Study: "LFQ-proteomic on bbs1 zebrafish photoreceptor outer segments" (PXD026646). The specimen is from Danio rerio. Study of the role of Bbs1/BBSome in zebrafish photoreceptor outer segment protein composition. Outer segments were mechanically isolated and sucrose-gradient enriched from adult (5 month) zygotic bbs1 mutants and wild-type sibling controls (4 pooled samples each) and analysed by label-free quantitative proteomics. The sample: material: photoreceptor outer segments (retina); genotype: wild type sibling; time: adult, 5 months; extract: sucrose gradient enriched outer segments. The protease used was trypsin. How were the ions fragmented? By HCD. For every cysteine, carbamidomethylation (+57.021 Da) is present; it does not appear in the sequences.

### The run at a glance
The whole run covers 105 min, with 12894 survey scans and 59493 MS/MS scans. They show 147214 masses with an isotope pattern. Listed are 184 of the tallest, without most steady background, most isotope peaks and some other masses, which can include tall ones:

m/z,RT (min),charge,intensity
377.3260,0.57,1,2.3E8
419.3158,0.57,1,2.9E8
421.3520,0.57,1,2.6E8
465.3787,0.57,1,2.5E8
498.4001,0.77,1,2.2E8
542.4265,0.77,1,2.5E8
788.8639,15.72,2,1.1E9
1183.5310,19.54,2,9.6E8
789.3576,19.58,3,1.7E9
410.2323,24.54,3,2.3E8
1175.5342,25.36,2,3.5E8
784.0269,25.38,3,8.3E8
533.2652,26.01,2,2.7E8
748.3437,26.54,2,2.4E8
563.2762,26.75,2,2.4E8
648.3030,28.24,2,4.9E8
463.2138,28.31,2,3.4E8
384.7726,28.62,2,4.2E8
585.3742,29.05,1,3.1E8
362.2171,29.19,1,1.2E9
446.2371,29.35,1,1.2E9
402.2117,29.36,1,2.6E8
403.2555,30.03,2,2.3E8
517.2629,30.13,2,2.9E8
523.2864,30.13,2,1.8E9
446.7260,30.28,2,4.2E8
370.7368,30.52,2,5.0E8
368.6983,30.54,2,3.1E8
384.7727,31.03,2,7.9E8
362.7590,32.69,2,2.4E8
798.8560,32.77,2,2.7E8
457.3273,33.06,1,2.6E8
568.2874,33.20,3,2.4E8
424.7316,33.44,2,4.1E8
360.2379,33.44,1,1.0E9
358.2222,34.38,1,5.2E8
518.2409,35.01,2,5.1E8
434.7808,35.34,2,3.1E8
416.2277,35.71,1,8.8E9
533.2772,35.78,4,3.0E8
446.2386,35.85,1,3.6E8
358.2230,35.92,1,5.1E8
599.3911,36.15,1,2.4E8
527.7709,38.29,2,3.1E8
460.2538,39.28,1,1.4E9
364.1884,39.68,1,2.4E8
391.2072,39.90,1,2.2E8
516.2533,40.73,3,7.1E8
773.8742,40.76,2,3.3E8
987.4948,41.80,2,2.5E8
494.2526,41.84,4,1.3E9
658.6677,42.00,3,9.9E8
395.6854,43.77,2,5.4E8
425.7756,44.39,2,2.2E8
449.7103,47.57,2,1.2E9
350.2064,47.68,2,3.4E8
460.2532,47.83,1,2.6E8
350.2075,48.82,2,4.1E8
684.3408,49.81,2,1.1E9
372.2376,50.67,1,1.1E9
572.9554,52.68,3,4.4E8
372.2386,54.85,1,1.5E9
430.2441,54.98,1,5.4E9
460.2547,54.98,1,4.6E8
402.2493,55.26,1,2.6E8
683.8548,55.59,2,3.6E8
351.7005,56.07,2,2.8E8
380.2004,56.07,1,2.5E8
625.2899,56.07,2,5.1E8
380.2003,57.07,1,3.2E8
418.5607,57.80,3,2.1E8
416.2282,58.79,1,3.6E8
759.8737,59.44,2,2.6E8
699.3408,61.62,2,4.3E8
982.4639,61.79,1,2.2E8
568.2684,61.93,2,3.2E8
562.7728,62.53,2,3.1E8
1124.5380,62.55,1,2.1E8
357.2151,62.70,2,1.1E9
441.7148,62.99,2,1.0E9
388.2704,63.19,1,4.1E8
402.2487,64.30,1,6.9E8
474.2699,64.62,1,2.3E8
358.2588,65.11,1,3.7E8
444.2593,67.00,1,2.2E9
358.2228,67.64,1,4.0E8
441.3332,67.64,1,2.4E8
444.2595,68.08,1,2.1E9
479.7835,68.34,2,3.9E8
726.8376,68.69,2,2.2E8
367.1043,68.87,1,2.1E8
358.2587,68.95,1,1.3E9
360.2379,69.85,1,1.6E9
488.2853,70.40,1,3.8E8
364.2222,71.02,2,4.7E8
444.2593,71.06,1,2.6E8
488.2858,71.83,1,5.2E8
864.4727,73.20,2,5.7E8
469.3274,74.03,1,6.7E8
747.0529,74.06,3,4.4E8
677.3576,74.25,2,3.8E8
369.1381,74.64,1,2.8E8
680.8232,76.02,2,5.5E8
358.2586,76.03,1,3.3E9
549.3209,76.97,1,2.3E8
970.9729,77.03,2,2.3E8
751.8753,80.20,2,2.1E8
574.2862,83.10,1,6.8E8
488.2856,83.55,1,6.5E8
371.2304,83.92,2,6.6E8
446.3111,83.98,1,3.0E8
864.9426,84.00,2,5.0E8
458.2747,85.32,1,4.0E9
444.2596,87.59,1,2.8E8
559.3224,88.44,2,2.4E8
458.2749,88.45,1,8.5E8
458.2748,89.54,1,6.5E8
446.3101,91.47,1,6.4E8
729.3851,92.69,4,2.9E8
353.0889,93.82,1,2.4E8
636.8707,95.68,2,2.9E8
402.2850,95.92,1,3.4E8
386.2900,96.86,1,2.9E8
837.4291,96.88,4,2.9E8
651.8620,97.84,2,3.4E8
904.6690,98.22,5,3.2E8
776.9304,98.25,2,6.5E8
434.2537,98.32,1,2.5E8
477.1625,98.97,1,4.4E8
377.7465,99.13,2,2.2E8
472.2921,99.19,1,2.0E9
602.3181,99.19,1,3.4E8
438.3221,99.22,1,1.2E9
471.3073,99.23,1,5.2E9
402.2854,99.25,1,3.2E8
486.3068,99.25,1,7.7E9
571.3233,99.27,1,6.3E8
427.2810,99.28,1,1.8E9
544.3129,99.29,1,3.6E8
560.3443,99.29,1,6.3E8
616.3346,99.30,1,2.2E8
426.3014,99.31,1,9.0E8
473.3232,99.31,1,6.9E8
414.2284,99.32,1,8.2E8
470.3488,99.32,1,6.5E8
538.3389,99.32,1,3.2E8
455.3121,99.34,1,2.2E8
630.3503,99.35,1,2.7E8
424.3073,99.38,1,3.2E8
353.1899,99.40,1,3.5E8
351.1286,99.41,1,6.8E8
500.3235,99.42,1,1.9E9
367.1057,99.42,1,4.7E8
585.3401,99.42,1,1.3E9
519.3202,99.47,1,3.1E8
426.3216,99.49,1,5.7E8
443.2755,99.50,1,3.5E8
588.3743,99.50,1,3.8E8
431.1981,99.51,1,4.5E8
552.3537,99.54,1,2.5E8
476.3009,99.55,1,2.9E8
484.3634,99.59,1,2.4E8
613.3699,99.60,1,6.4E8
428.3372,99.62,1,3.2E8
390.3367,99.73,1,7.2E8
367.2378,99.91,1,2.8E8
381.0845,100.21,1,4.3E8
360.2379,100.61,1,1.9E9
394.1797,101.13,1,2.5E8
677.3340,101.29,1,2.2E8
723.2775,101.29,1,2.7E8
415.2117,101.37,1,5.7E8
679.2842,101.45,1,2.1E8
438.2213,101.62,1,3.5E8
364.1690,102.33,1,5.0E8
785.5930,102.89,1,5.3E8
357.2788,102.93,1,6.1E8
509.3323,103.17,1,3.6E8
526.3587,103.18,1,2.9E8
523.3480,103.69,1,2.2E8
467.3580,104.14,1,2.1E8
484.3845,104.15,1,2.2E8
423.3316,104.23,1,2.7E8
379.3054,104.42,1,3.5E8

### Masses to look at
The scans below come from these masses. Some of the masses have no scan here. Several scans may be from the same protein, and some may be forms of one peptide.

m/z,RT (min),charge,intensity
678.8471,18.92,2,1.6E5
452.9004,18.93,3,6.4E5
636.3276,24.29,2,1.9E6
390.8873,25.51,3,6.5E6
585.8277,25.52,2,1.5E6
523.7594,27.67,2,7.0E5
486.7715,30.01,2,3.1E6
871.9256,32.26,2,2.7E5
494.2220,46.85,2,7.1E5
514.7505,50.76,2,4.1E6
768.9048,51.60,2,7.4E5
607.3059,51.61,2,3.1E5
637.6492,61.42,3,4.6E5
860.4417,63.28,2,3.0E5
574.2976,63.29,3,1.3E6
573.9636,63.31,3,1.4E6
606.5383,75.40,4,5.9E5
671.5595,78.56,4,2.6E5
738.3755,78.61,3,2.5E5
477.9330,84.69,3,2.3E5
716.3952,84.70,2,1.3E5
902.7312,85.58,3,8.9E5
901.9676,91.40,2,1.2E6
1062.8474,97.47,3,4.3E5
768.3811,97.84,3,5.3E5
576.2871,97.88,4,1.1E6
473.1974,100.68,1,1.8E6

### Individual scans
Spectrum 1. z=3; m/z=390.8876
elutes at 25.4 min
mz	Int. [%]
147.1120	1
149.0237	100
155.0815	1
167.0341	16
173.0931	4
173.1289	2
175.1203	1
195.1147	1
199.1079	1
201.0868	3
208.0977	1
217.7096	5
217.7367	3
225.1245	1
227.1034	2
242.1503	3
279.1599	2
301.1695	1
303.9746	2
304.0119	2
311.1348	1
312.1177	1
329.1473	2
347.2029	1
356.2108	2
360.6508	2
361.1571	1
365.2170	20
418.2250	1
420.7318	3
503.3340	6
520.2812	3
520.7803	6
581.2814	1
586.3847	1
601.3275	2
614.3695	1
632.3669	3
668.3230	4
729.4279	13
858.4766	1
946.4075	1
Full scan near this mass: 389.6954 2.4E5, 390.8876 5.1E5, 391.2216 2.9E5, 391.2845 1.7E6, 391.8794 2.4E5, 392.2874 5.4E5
Call: LQAEPESLRK, probability 99%
Matched peaks:
147.1120 → y1
503.3340 → y4
632.3669 → y5
729.4279 → y6
365.2170 → y6^2+
858.4766 → y7
242.1503 → b2
668.3230 → b6
614.3695 → y5-18
356.2108 → y6-18^2+
420.7318 → y7-18^2+
520.2812 → y9-18^2+
520.7803 → y9-17^2+
225.1245 → b2-17
311.1348 → int(QAE-18)
329.1473 → int(QAE)

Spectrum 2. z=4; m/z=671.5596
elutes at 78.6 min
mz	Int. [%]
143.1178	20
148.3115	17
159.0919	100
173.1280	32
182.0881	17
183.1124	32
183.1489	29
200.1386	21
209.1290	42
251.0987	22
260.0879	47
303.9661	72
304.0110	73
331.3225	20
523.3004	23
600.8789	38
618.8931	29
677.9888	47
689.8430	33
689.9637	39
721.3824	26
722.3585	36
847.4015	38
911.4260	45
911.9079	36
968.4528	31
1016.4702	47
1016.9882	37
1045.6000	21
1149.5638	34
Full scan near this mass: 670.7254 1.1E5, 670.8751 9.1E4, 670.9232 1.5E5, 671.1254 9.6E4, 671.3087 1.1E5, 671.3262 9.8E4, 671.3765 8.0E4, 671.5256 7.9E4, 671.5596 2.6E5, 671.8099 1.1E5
Call: SDGLYDPLEYENHPELYTSHFR as its M+1 isotope, probability 60% / another sequence or form, probability 40%
Matched peaks:
1149.5638 → y9
911.4260 → y14^2+
1016.4702 → y16^2+
677.9888 → y16^3+
260.0879 → b3

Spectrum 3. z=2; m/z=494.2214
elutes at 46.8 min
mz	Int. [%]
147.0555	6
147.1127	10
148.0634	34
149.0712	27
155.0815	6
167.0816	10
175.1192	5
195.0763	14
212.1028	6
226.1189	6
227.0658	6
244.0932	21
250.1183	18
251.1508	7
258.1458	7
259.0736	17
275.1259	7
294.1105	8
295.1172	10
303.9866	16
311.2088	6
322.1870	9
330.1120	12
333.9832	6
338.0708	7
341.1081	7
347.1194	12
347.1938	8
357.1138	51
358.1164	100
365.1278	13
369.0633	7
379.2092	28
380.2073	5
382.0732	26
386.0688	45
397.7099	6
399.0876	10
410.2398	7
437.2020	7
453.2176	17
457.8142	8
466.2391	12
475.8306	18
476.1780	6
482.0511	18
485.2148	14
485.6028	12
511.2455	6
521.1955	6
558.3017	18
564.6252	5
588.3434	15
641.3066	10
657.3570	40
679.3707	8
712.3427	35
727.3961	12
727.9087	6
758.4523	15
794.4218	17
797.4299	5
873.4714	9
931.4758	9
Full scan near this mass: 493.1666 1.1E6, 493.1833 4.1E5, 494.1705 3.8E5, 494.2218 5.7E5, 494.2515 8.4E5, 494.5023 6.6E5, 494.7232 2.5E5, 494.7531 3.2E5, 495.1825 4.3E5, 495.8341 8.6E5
Call: QM[Oxidation]AFDFGR, probability 90%
Matched peaks:
175.1192 → y1
379.2092 → y3
641.3066 → y5
712.3427 → y6
212.1028 → b2-64
259.0736 → b2-17
330.1120 → b3-17
485.2148 → precursor-18^2+
Likely also present: DQNYPGAIAIHHPNVAEK, charge 4, m/z 494.25; its peaks: y1 147.1127, b2 244.0932, y3 347.1938, b4 521.1955, y6 657.3570, y8 931.4758

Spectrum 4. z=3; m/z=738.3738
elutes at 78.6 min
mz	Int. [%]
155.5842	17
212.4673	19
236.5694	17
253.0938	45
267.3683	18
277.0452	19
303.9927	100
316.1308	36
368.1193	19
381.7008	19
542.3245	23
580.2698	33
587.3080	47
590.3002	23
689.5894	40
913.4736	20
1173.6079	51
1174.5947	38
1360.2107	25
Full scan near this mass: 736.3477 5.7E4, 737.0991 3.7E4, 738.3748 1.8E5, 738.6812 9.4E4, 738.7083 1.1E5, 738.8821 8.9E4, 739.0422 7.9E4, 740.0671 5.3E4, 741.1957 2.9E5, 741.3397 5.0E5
Call: DHDIVISM[Oxidation]LPYSFHPQVAK, probability 90%
Matched peaks:
542.3245 → y5
913.4736 → y8
1173.6079 → y10
587.3080 → y10^2+
253.0938 → b2
368.1193 → b3
580.2698 → b5

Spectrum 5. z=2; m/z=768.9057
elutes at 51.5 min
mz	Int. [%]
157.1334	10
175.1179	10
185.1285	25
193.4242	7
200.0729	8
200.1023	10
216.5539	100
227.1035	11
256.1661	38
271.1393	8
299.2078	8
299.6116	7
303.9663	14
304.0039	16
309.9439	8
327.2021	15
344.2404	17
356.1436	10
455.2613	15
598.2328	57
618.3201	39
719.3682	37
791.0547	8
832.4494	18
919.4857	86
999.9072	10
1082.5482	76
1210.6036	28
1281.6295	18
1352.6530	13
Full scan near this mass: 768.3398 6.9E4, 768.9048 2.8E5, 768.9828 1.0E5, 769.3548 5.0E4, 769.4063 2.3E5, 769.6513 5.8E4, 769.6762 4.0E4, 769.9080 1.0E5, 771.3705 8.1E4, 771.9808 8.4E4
Call: IAAAQYSLTGSEVAR, probability 99%
Matched peaks:
175.1179 → y1
719.3682 → y7
832.4494 → y8
1082.5482 → y10
1210.6036 → y11
1281.6295 → y12
185.1285 → b2
256.1661 → b3
327.2021 → b4
455.2613 → b5
618.3201 → b6
919.4857 → b9
157.1334 → a2
299.2078 → a4
200.1023 → int(AQ)
271.1393 → int(AAQ)

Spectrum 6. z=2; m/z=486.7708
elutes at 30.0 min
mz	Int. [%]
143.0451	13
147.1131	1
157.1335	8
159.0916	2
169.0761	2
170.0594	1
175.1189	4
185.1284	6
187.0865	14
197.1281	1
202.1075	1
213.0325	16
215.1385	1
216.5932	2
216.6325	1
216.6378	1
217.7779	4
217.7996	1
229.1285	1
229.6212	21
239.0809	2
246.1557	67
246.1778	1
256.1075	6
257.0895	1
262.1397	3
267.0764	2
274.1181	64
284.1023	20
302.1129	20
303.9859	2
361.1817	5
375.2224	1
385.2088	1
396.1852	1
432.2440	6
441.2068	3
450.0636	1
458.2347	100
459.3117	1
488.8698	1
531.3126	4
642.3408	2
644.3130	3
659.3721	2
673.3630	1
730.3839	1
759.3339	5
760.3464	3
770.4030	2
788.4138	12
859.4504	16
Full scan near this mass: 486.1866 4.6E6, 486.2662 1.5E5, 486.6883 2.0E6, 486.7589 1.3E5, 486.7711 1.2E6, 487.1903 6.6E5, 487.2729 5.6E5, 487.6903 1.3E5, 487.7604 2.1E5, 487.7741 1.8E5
Call: IAEQVGIDK, probability 90%
Matched peaks:
147.1131 → y1
262.1397 → y2
375.2224 → y3
432.2440 → y4
531.3126 → y5
659.3721 → y6
788.4138 → y7
859.4504 → y8
185.1284 → b2
642.3408 → y6-17
770.4030 → y7-18
157.1335 → a2

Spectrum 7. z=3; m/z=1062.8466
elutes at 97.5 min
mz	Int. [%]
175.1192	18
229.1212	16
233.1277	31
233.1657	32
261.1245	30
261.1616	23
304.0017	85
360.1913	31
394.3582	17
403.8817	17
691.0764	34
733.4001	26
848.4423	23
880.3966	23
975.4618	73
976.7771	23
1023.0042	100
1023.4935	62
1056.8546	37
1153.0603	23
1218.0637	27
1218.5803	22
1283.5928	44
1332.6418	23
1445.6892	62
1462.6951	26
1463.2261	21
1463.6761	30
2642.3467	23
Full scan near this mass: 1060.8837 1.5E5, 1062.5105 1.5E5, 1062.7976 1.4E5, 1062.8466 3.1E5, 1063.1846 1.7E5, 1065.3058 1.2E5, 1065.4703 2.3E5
Call: LFPYVMEM[Oxidation]LPSDATKPLEEEDFSPQVR as its M+2 isotope, probability 85% / another sequence or form, probability 15%
Matched peaks:
175.1192 → y1
733.4001 → y6
848.4423 → y7
1445.6892 → y12
1023.0042 → y18^2+
1153.0603 → y20^2+
1332.6418 → y23^2+
1462.6951 → y25^2+
975.4618 → y25^3+
261.1616 → b2
1218.0637 → b21-17^2+
233.1657 → a2
360.1913 → int(PYV)

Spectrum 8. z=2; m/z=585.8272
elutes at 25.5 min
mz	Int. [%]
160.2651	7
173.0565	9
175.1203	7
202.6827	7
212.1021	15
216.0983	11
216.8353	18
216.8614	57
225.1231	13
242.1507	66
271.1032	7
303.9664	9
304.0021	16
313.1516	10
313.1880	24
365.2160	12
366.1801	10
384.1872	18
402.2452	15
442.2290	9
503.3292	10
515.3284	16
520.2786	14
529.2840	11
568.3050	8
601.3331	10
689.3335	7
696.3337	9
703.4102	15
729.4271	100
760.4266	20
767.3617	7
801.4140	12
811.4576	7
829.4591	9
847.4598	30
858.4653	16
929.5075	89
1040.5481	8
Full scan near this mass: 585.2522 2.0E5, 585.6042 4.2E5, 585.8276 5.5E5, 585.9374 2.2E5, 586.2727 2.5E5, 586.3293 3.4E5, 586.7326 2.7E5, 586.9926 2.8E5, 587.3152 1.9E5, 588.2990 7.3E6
Same neutral mass as scan 1, at another charge and at about the same time. Recurring here: that scan's b2, y4, y6, y6^2+ and y7.
Call: LQAEPESLRK, probability 99%
Matched peaks:
503.3292 → y4
729.4271 → y6
365.2160 → y6^2+
858.4653 → y7
929.5075 → y8
529.2840 → y9^2+
242.1507 → b2
313.1880 → b3
442.2290 → b4
1040.5481 → y9-17
520.2786 → y9-18^2+
225.1231 → b2-17

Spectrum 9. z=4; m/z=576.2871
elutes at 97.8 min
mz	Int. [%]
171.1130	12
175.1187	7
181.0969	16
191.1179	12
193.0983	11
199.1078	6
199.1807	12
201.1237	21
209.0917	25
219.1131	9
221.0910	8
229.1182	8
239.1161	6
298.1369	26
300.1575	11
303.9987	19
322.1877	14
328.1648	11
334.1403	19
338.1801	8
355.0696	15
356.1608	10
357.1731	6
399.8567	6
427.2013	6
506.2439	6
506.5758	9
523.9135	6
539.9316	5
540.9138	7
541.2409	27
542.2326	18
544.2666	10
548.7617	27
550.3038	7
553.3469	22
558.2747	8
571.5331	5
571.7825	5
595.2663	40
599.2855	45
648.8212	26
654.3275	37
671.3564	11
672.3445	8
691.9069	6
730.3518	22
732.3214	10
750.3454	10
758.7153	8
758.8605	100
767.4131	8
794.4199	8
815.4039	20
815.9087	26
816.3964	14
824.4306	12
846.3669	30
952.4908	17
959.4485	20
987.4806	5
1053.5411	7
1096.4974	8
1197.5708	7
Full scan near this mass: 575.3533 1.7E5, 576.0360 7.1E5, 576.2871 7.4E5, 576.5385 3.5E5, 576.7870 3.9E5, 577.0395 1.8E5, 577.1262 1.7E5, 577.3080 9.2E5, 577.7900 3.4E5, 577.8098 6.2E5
Call: QPFADLIGYVTHINHPCYR as its M+1 isotope, probability 99%
Matched peaks:
175.1187 → y1
338.1801 → y2
595.2663 → y4
298.1369 → y4^2+
732.3214 → y5
846.3669 → y6
959.4485 → y7
1096.4974 → y8
548.7617 → y8^2+
1197.5708 → y9
599.2855 → y9^2+
399.8567 → y9^3+
648.8212 → y10^2+
730.3518 → y11^2+
758.8605 → y12^2+
506.2439 → y12^3+
815.4039 → y13^2+
672.3445 → b6
750.3454 → y12-17^2+
209.0917 → b2-17
356.1608 → b3-17
427.2013 → b4-17
541.2409 → b5-18
542.2326 → b5-17
654.3275 → b6-18
767.4131 → b7-18
824.4306 → b8-18
987.4806 → b9-18
571.5331 → precursor-18^4+
571.7825 → precursor-17^4+
171.1130 → int(IG)
191.1179 → int(FA-28)
193.0983 → int(GY-28)
201.1237 → int(VT)
219.1131 → int(FA)
221.0910 → int(GY)
229.1182 → int(DL)
239.1161 → int(TH)
300.1575 → int(ADL)
334.1403 → int(FAD)
506.5758 → y12^3+ M+1
815.9087 → y13^2+ M+1

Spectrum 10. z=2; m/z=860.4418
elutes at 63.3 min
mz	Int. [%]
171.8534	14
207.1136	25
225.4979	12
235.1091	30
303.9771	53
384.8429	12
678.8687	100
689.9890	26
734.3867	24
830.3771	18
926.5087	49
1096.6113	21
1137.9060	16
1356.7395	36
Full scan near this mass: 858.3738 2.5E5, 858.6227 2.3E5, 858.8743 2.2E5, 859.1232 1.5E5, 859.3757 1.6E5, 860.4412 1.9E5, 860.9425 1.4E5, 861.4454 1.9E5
Call: YAEPYGIESAHTLIR, probability 90%
Matched peaks:
926.5087 → y8
1096.6113 → y10
1356.7395 → y12
678.8687 → y12^2+
235.1091 → b2
734.3867 → y13-18^2+
207.1136 → a2

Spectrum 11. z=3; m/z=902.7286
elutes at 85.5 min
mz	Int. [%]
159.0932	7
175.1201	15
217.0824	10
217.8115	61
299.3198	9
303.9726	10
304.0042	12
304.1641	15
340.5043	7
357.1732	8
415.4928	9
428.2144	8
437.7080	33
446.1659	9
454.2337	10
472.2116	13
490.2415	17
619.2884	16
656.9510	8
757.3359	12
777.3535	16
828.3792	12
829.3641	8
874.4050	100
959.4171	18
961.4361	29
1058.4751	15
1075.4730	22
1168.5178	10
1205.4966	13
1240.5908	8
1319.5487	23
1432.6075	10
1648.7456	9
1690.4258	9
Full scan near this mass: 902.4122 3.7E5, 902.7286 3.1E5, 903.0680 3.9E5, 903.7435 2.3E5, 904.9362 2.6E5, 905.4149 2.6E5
Call: LDQAAEEAMVSELDENSPGTEWER, probability 99%
Matched peaks:
175.1201 → y1
304.1641 → y2
490.2415 → y3
619.2884 → y4
777.3535 → y6
874.4050 → y7
437.7080 → y7^2+
961.4361 → y8
1075.4730 → y9
1319.5487 → y11
357.1732 → b3
428.2144 → b4
757.3359 → b7
828.3792 → b8
959.4171 → b9
1058.4751 → b10
472.2116 → y8-18^2+
217.0824 → int(SE)
159.0932 → immonium W

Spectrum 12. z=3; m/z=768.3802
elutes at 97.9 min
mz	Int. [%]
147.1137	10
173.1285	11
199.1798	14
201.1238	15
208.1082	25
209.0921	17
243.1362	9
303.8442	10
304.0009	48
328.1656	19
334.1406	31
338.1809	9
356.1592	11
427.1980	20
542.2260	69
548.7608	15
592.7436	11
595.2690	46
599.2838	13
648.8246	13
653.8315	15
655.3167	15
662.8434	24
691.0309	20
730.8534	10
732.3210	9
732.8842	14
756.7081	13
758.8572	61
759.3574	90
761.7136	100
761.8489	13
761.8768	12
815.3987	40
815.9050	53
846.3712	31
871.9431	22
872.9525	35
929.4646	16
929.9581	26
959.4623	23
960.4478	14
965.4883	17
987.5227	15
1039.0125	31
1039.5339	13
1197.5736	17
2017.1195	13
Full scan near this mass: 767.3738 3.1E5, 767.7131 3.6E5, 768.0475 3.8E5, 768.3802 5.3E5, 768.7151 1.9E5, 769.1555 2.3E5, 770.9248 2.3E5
Call: QPFADLIGYVTHINHPCYR as its M+2 isotope, probability 90% / Q[Deamidated]PFADLIGYVTHINHPCYR as its M+1 isotope, probability 10%
Deamidation and a 13C precursor both add about 1 Da.
Matched peaks for the leading candidate:
338.1809 → y2
595.2690 → y4
732.3210 → y5
846.3712 → y6
959.4623 → y7
548.7608 → y8^2+
1197.5736 → y9
599.2838 → y9^2+
648.8246 → y10^2+
758.8572 → y12^2+
815.3987 → y13^2+
871.9431 → y14^2+
929.4646 → y15^2+
208.1082 → b2-18
209.0921 → b2-17
356.1592 → b3-17
427.1980 → b4-17
542.2260 → b5-17
655.3167 → b6-17
662.8434 → b12-18^2+
761.7136 → precursor-18^3+
173.1285 → int(VT-28)
201.1238 → int(VT)
334.1406 → int(FAD)
759.3574 → y12^2+ M+1
815.9050 → y13^2+ M+1
929.9581 → y15^2+ M+1

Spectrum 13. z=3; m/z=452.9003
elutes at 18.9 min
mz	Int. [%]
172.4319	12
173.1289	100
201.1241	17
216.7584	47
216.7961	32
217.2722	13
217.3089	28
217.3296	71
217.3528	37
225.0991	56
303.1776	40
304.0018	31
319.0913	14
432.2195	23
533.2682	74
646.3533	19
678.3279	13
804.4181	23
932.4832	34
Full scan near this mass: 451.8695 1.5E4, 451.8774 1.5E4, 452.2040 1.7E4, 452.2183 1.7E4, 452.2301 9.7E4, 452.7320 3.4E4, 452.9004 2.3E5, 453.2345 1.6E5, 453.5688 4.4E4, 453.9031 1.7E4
Call: TVSHQASLTEQR, probability 99%
Matched peaks:
303.1776 → y2
432.2195 → y3
533.2682 → y4
646.3533 → y5
804.4181 → y7
932.4832 → y8
201.1241 → b2
173.1289 → a2
225.0991 → int(SH)

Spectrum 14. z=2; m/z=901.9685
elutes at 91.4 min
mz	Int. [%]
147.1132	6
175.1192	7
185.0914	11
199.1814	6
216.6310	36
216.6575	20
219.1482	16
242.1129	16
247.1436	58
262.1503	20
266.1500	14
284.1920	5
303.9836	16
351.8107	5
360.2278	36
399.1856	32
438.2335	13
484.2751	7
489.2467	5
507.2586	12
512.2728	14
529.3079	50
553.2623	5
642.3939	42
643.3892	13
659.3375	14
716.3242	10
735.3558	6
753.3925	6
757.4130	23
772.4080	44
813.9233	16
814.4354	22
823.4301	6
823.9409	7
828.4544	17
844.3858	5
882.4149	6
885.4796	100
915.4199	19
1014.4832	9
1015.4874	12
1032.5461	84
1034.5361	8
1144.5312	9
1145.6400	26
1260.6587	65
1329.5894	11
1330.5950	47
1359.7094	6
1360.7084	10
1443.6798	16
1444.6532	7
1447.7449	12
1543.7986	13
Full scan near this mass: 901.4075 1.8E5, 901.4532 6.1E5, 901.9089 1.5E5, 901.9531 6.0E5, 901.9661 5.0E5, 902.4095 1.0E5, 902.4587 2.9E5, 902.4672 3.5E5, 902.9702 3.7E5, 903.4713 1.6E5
Call: ASTPSVDLFGADLPAVSR, probability 99%
Matched peaks:
175.1192 → y1
262.1503 → y2
529.3079 → y5
642.3939 → y6
757.4130 → y7
828.4544 → y8
885.4796 → y9
1032.5461 → y10
1145.6400 → y11
1260.6587 → y12
1359.7094 → y13
1543.7986 → y15
772.4080 → y15^2+
512.2728 → y5-17
813.9233 → y16-18^2+
242.1129 → b3-18
185.0914 → int(PS)
399.1856 → int(PSVD)
659.3375 → int(PSVDLF)

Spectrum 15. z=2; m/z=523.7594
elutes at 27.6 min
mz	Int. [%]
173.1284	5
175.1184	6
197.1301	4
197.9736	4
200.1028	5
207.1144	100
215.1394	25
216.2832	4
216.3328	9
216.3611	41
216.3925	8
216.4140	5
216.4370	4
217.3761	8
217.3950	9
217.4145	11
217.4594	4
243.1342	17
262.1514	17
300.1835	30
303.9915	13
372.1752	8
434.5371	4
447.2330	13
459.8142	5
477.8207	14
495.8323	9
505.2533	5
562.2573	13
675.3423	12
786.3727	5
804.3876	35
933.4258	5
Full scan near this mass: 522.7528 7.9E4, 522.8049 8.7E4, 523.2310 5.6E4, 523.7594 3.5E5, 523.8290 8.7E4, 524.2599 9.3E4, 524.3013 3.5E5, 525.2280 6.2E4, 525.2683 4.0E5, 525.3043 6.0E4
Call: LEELDANSR, probability 99%
Matched peaks:
175.1184 → y1
262.1514 → y2
447.2330 → y4
562.2573 → y5
675.3423 → y6
804.3876 → y7
933.4258 → y8
243.1342 → b2
372.1752 → b3
786.3727 → y7-18
215.1394 → a2

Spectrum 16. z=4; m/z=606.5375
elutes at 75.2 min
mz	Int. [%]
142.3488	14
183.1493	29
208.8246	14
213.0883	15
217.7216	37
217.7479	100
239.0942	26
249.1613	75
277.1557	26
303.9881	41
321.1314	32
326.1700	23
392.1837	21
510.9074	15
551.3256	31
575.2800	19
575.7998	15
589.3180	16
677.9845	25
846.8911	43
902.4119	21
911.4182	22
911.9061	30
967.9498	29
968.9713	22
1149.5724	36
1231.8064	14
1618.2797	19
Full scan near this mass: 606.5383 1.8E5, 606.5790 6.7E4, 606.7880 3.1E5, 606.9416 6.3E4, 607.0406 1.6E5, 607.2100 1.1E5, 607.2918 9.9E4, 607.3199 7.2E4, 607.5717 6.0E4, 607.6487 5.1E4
Call: LYDPLEYENHPELYTSHFR, probability 90%
Matched peaks:
1149.5724 → y9
575.2800 → y9^2+
846.8911 → y13^2+
911.4182 → y14^2+
967.9498 → y15^2+
677.9845 → y16^3+
277.1557 → b2
392.1837 → b3
902.4119 → y14-18^2+
249.1613 → a2
326.1700 → int(DPL)

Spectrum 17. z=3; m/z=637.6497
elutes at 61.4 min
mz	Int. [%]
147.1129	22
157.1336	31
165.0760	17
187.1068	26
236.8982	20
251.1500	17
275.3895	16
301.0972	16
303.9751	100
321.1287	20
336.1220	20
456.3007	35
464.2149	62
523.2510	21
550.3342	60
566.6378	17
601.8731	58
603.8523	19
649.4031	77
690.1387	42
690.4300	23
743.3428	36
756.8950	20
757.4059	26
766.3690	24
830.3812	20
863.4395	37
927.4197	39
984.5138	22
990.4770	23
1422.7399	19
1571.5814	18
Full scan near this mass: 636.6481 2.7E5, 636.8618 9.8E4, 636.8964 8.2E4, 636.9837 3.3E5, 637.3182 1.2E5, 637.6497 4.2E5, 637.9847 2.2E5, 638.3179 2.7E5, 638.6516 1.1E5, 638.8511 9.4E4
Call: HISLVVYGDPSGYSAM[Oxidation]AK, probability 90%
Matched peaks:
147.1129 → y1
523.2510 → y5
743.3428 → y7
927.4197 → y9
464.2149 → y9^2+
251.1500 → b2
550.3342 → b5
649.4031 → b6
984.5138 → b9
766.3690 → y8-64

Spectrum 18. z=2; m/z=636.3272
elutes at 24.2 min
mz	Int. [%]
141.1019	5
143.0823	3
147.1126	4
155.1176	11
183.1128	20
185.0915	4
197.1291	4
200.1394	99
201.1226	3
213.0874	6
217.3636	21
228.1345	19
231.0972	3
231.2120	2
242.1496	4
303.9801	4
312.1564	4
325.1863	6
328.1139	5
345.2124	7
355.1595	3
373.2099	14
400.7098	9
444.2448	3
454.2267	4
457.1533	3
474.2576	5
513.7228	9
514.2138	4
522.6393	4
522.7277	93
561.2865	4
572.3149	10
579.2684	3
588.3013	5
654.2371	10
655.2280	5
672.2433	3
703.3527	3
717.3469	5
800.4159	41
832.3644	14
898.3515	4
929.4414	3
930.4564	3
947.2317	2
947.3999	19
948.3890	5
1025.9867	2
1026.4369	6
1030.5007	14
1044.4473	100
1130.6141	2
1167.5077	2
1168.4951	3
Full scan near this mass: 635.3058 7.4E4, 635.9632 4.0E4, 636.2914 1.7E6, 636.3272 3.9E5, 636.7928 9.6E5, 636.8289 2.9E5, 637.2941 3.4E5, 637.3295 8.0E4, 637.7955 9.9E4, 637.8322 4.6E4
Call: AAVTEPAASEPTK, probability 99%
Matched peaks:
147.1126 → y1
345.2124 → y3
474.2576 → y4
561.2865 → y5
703.3527 → y7
800.4159 → y8
400.7098 → y8^2+
1030.5007 → y10
143.0823 → b2
242.1496 → b3
325.1863 → b4-18
454.2267 → b5-18

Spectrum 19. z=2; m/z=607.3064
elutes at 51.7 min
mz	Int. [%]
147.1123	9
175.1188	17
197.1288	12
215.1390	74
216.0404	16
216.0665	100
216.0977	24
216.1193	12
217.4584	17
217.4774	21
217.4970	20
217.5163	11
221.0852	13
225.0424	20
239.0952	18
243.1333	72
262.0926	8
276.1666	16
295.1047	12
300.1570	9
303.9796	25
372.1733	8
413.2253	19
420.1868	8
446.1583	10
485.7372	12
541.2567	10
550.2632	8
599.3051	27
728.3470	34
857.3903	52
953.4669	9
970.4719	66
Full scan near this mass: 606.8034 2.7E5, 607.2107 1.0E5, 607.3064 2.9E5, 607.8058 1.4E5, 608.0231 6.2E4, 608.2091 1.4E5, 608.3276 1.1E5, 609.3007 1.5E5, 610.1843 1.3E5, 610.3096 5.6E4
Call: LELEEWHTR as its M+1 isotope, probability 99%
Matched peaks:
175.1188 → y1
276.1666 → y2
413.2253 → y3
599.3051 → y4
300.1570 → y4^2+
728.3470 → y5
857.3903 → y6
970.4719 → y7
485.7372 → y7^2+
550.2632 → y8^2+
243.1333 → b2
541.2567 → y8-18^2+
215.1390 → a2
372.1733 → int(ELE)

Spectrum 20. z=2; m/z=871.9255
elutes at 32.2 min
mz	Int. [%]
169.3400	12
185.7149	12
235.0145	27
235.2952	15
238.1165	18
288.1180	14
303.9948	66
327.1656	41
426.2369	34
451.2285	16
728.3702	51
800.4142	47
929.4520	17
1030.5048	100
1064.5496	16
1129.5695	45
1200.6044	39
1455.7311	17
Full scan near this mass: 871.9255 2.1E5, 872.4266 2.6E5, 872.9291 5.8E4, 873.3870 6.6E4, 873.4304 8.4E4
Call: SAEPSAAVTEPAASEPTK, probability 90%
Matched peaks:
800.4142 → y8
929.4520 → y9
1030.5048 → y10
1129.5695 → y11
1200.6044 → y12
1455.7311 → y15
728.3702 → y15^2+
288.1180 → b3
327.1656 → int(PSAA)
426.2369 → int(PSAAV)

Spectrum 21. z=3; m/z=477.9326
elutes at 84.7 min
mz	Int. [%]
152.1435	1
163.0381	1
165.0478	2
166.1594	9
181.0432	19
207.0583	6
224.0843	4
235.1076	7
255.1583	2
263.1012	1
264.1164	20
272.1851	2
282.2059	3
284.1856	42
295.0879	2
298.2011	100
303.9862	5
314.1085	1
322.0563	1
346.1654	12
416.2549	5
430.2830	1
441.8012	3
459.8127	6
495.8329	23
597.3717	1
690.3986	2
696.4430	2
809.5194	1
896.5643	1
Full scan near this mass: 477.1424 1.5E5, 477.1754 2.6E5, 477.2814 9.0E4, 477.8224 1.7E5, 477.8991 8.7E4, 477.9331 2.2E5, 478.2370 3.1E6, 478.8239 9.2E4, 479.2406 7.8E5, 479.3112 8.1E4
Call: DFVSSSLVTVLHK, probability 90%
Matched peaks:
597.3717 → y5
696.4430 → y6
809.5194 → y7
896.5643 → y8
263.1012 → b2
235.1076 → a2

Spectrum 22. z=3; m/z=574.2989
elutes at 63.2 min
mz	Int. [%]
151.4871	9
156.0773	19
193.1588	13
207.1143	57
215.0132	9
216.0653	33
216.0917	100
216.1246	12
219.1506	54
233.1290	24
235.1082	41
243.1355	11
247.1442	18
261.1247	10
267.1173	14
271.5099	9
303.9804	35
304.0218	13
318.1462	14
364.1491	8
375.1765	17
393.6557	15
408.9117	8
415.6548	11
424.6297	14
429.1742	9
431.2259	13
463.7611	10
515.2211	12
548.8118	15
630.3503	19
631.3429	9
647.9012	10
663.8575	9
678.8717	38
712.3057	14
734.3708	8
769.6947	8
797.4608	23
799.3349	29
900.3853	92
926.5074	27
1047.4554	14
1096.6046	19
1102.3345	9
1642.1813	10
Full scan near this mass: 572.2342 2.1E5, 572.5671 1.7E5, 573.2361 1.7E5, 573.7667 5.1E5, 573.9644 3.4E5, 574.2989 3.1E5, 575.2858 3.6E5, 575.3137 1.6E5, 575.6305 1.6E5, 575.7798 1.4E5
Call: YAEPYGIESAHTLIR as its M+1 isotope, probability 80% / another sequence or form, probability 20%
Matched peaks:
797.4608 → y7
926.5074 → y8
463.7611 → y8^2+
1096.6046 → y10
548.8118 → y10^2+
630.3503 → y11^2+
678.8717 → y12^2+
235.1082 → b2
364.1491 → b3
734.3708 → y13-18^2+
207.1143 → a2
318.1462 → int(PYG)

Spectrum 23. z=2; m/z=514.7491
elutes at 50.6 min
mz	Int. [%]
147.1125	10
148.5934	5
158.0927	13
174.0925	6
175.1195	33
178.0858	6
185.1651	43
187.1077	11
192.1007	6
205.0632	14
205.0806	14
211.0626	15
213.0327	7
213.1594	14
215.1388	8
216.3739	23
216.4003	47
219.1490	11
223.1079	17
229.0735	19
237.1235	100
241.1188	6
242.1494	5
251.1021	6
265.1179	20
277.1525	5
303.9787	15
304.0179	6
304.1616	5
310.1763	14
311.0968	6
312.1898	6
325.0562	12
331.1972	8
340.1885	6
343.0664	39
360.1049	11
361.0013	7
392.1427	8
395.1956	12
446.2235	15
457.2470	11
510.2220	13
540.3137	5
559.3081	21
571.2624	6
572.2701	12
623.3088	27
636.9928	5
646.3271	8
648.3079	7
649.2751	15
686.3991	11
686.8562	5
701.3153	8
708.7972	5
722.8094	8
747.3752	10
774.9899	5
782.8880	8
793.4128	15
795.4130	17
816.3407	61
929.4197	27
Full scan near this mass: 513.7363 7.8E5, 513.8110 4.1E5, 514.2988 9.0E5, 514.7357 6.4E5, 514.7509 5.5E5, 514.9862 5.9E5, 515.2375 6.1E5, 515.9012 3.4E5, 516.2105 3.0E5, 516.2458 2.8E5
Call: VLDEDFYK, probability 98%
Matched peaks:
147.1125 → y1
310.1763 → y2
457.2470 → y3
572.2701 → y4
701.3153 → y5
816.3407 → y6
929.4197 → y7
213.1594 → b2
185.1651 → a2
360.1049 → int(DED)
392.1427 → int(EDF)

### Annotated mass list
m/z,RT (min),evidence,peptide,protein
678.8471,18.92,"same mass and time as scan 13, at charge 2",TVSHQASLTEQR,rap1gds1
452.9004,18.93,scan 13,TVSHQASLTEQR,rap1gds1
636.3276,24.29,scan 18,AAVTEPAASEPTK,snap91a
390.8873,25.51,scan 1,LQAEPESLRK,clta
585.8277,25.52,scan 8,LQAEPESLRK,clta
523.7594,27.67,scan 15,LEELDANSR,clta
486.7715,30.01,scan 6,IAEQVGIDK,snap91a
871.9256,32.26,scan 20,SAEPSAAVTEPAASEPTK,snap91a
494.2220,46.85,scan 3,QM[Oxidation]AFDFGR,snap91a
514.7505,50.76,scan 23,VLDEDFYK,clta
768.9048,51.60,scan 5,IAAAQYSLTGSEVAR,snap91a
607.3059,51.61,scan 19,LELEEWHTR as its M+1 isotope,clta
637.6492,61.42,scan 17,HISLVVYGDPSGYSAM[Oxidation]AK,aass
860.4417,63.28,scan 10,YAEPYGIESAHTLIR,aass
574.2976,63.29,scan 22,YAEPYGIESAHTLIR as its M+1 isotope (uncertain),"aass, if the peptide is right"
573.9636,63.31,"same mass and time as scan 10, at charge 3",YAEPYGIESAHTLIR,aass
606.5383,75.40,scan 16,LYDPLEYENHPELYTSHFR,aass
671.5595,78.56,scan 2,SDGLYDPLEYENHPELYTSHFR as its M+1 isotope (uncertain),"aass, if the peptide is right"
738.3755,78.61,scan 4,DHDIVISM[Oxidation]LPYSFHPQVAK,aass
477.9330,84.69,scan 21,DFVSSSLVTVLHK,rap1gds1
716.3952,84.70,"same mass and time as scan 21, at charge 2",DFVSSSLVTVLHK,rap1gds1
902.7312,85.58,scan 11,LDQAAEEAMVSELDENSPGTEWER,clta
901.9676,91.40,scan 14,ASTPSVDLFGADLPAVSR,snap91a
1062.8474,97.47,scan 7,LFPYVMEM[Oxidation]LPSDATKPLEEEDFSPQVR as its M+2 isotope,aass
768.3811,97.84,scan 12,QPFADLIGYVTHINHPCYR as its M+2 isotope,clta
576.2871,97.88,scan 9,QPFADLIGYVTHINHPCYR as its M+1 isotope,clta
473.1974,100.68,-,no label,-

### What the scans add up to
- Scans 1, 8, 9, 11, 12, 15, 19 and 23: 6 peptides of Clathrin light chain (clta, Q6P937). These scans cover residues 90-99, 108-116, 128-136 and 150-200 of its 235 residues.
- Scans 3, 5, 6, 14, 18 and 20: 6 peptides of Clathrin coat assembly protein AP180 isoform X1 (snap91a, A0A8N7T6A8). These scans cover residues 10-24, 140-147, 253-261, 311-328 and 556-573 of its 923 residues.
- Scans 4, 7, 10, 16 and 17: 5 peptides of Alpha-aminoadipic semialdehyde synthase, mitochondrial isoform X1 (aass, A0AC58IVD6). These scans cover residues 285-303, 427-453, 555-573, 717-731 and 864-881 of its 935 residues. Scans 2 and 22 may belong here too.
- Scans 13 and 21: 2 peptides of Rap1 GTPase-GDP dissociation stimulator 1 isoform X1 (rap1gds1, A0AC58G1P4). These scans cover residues 528-540 and 591-602 of its 607 residues.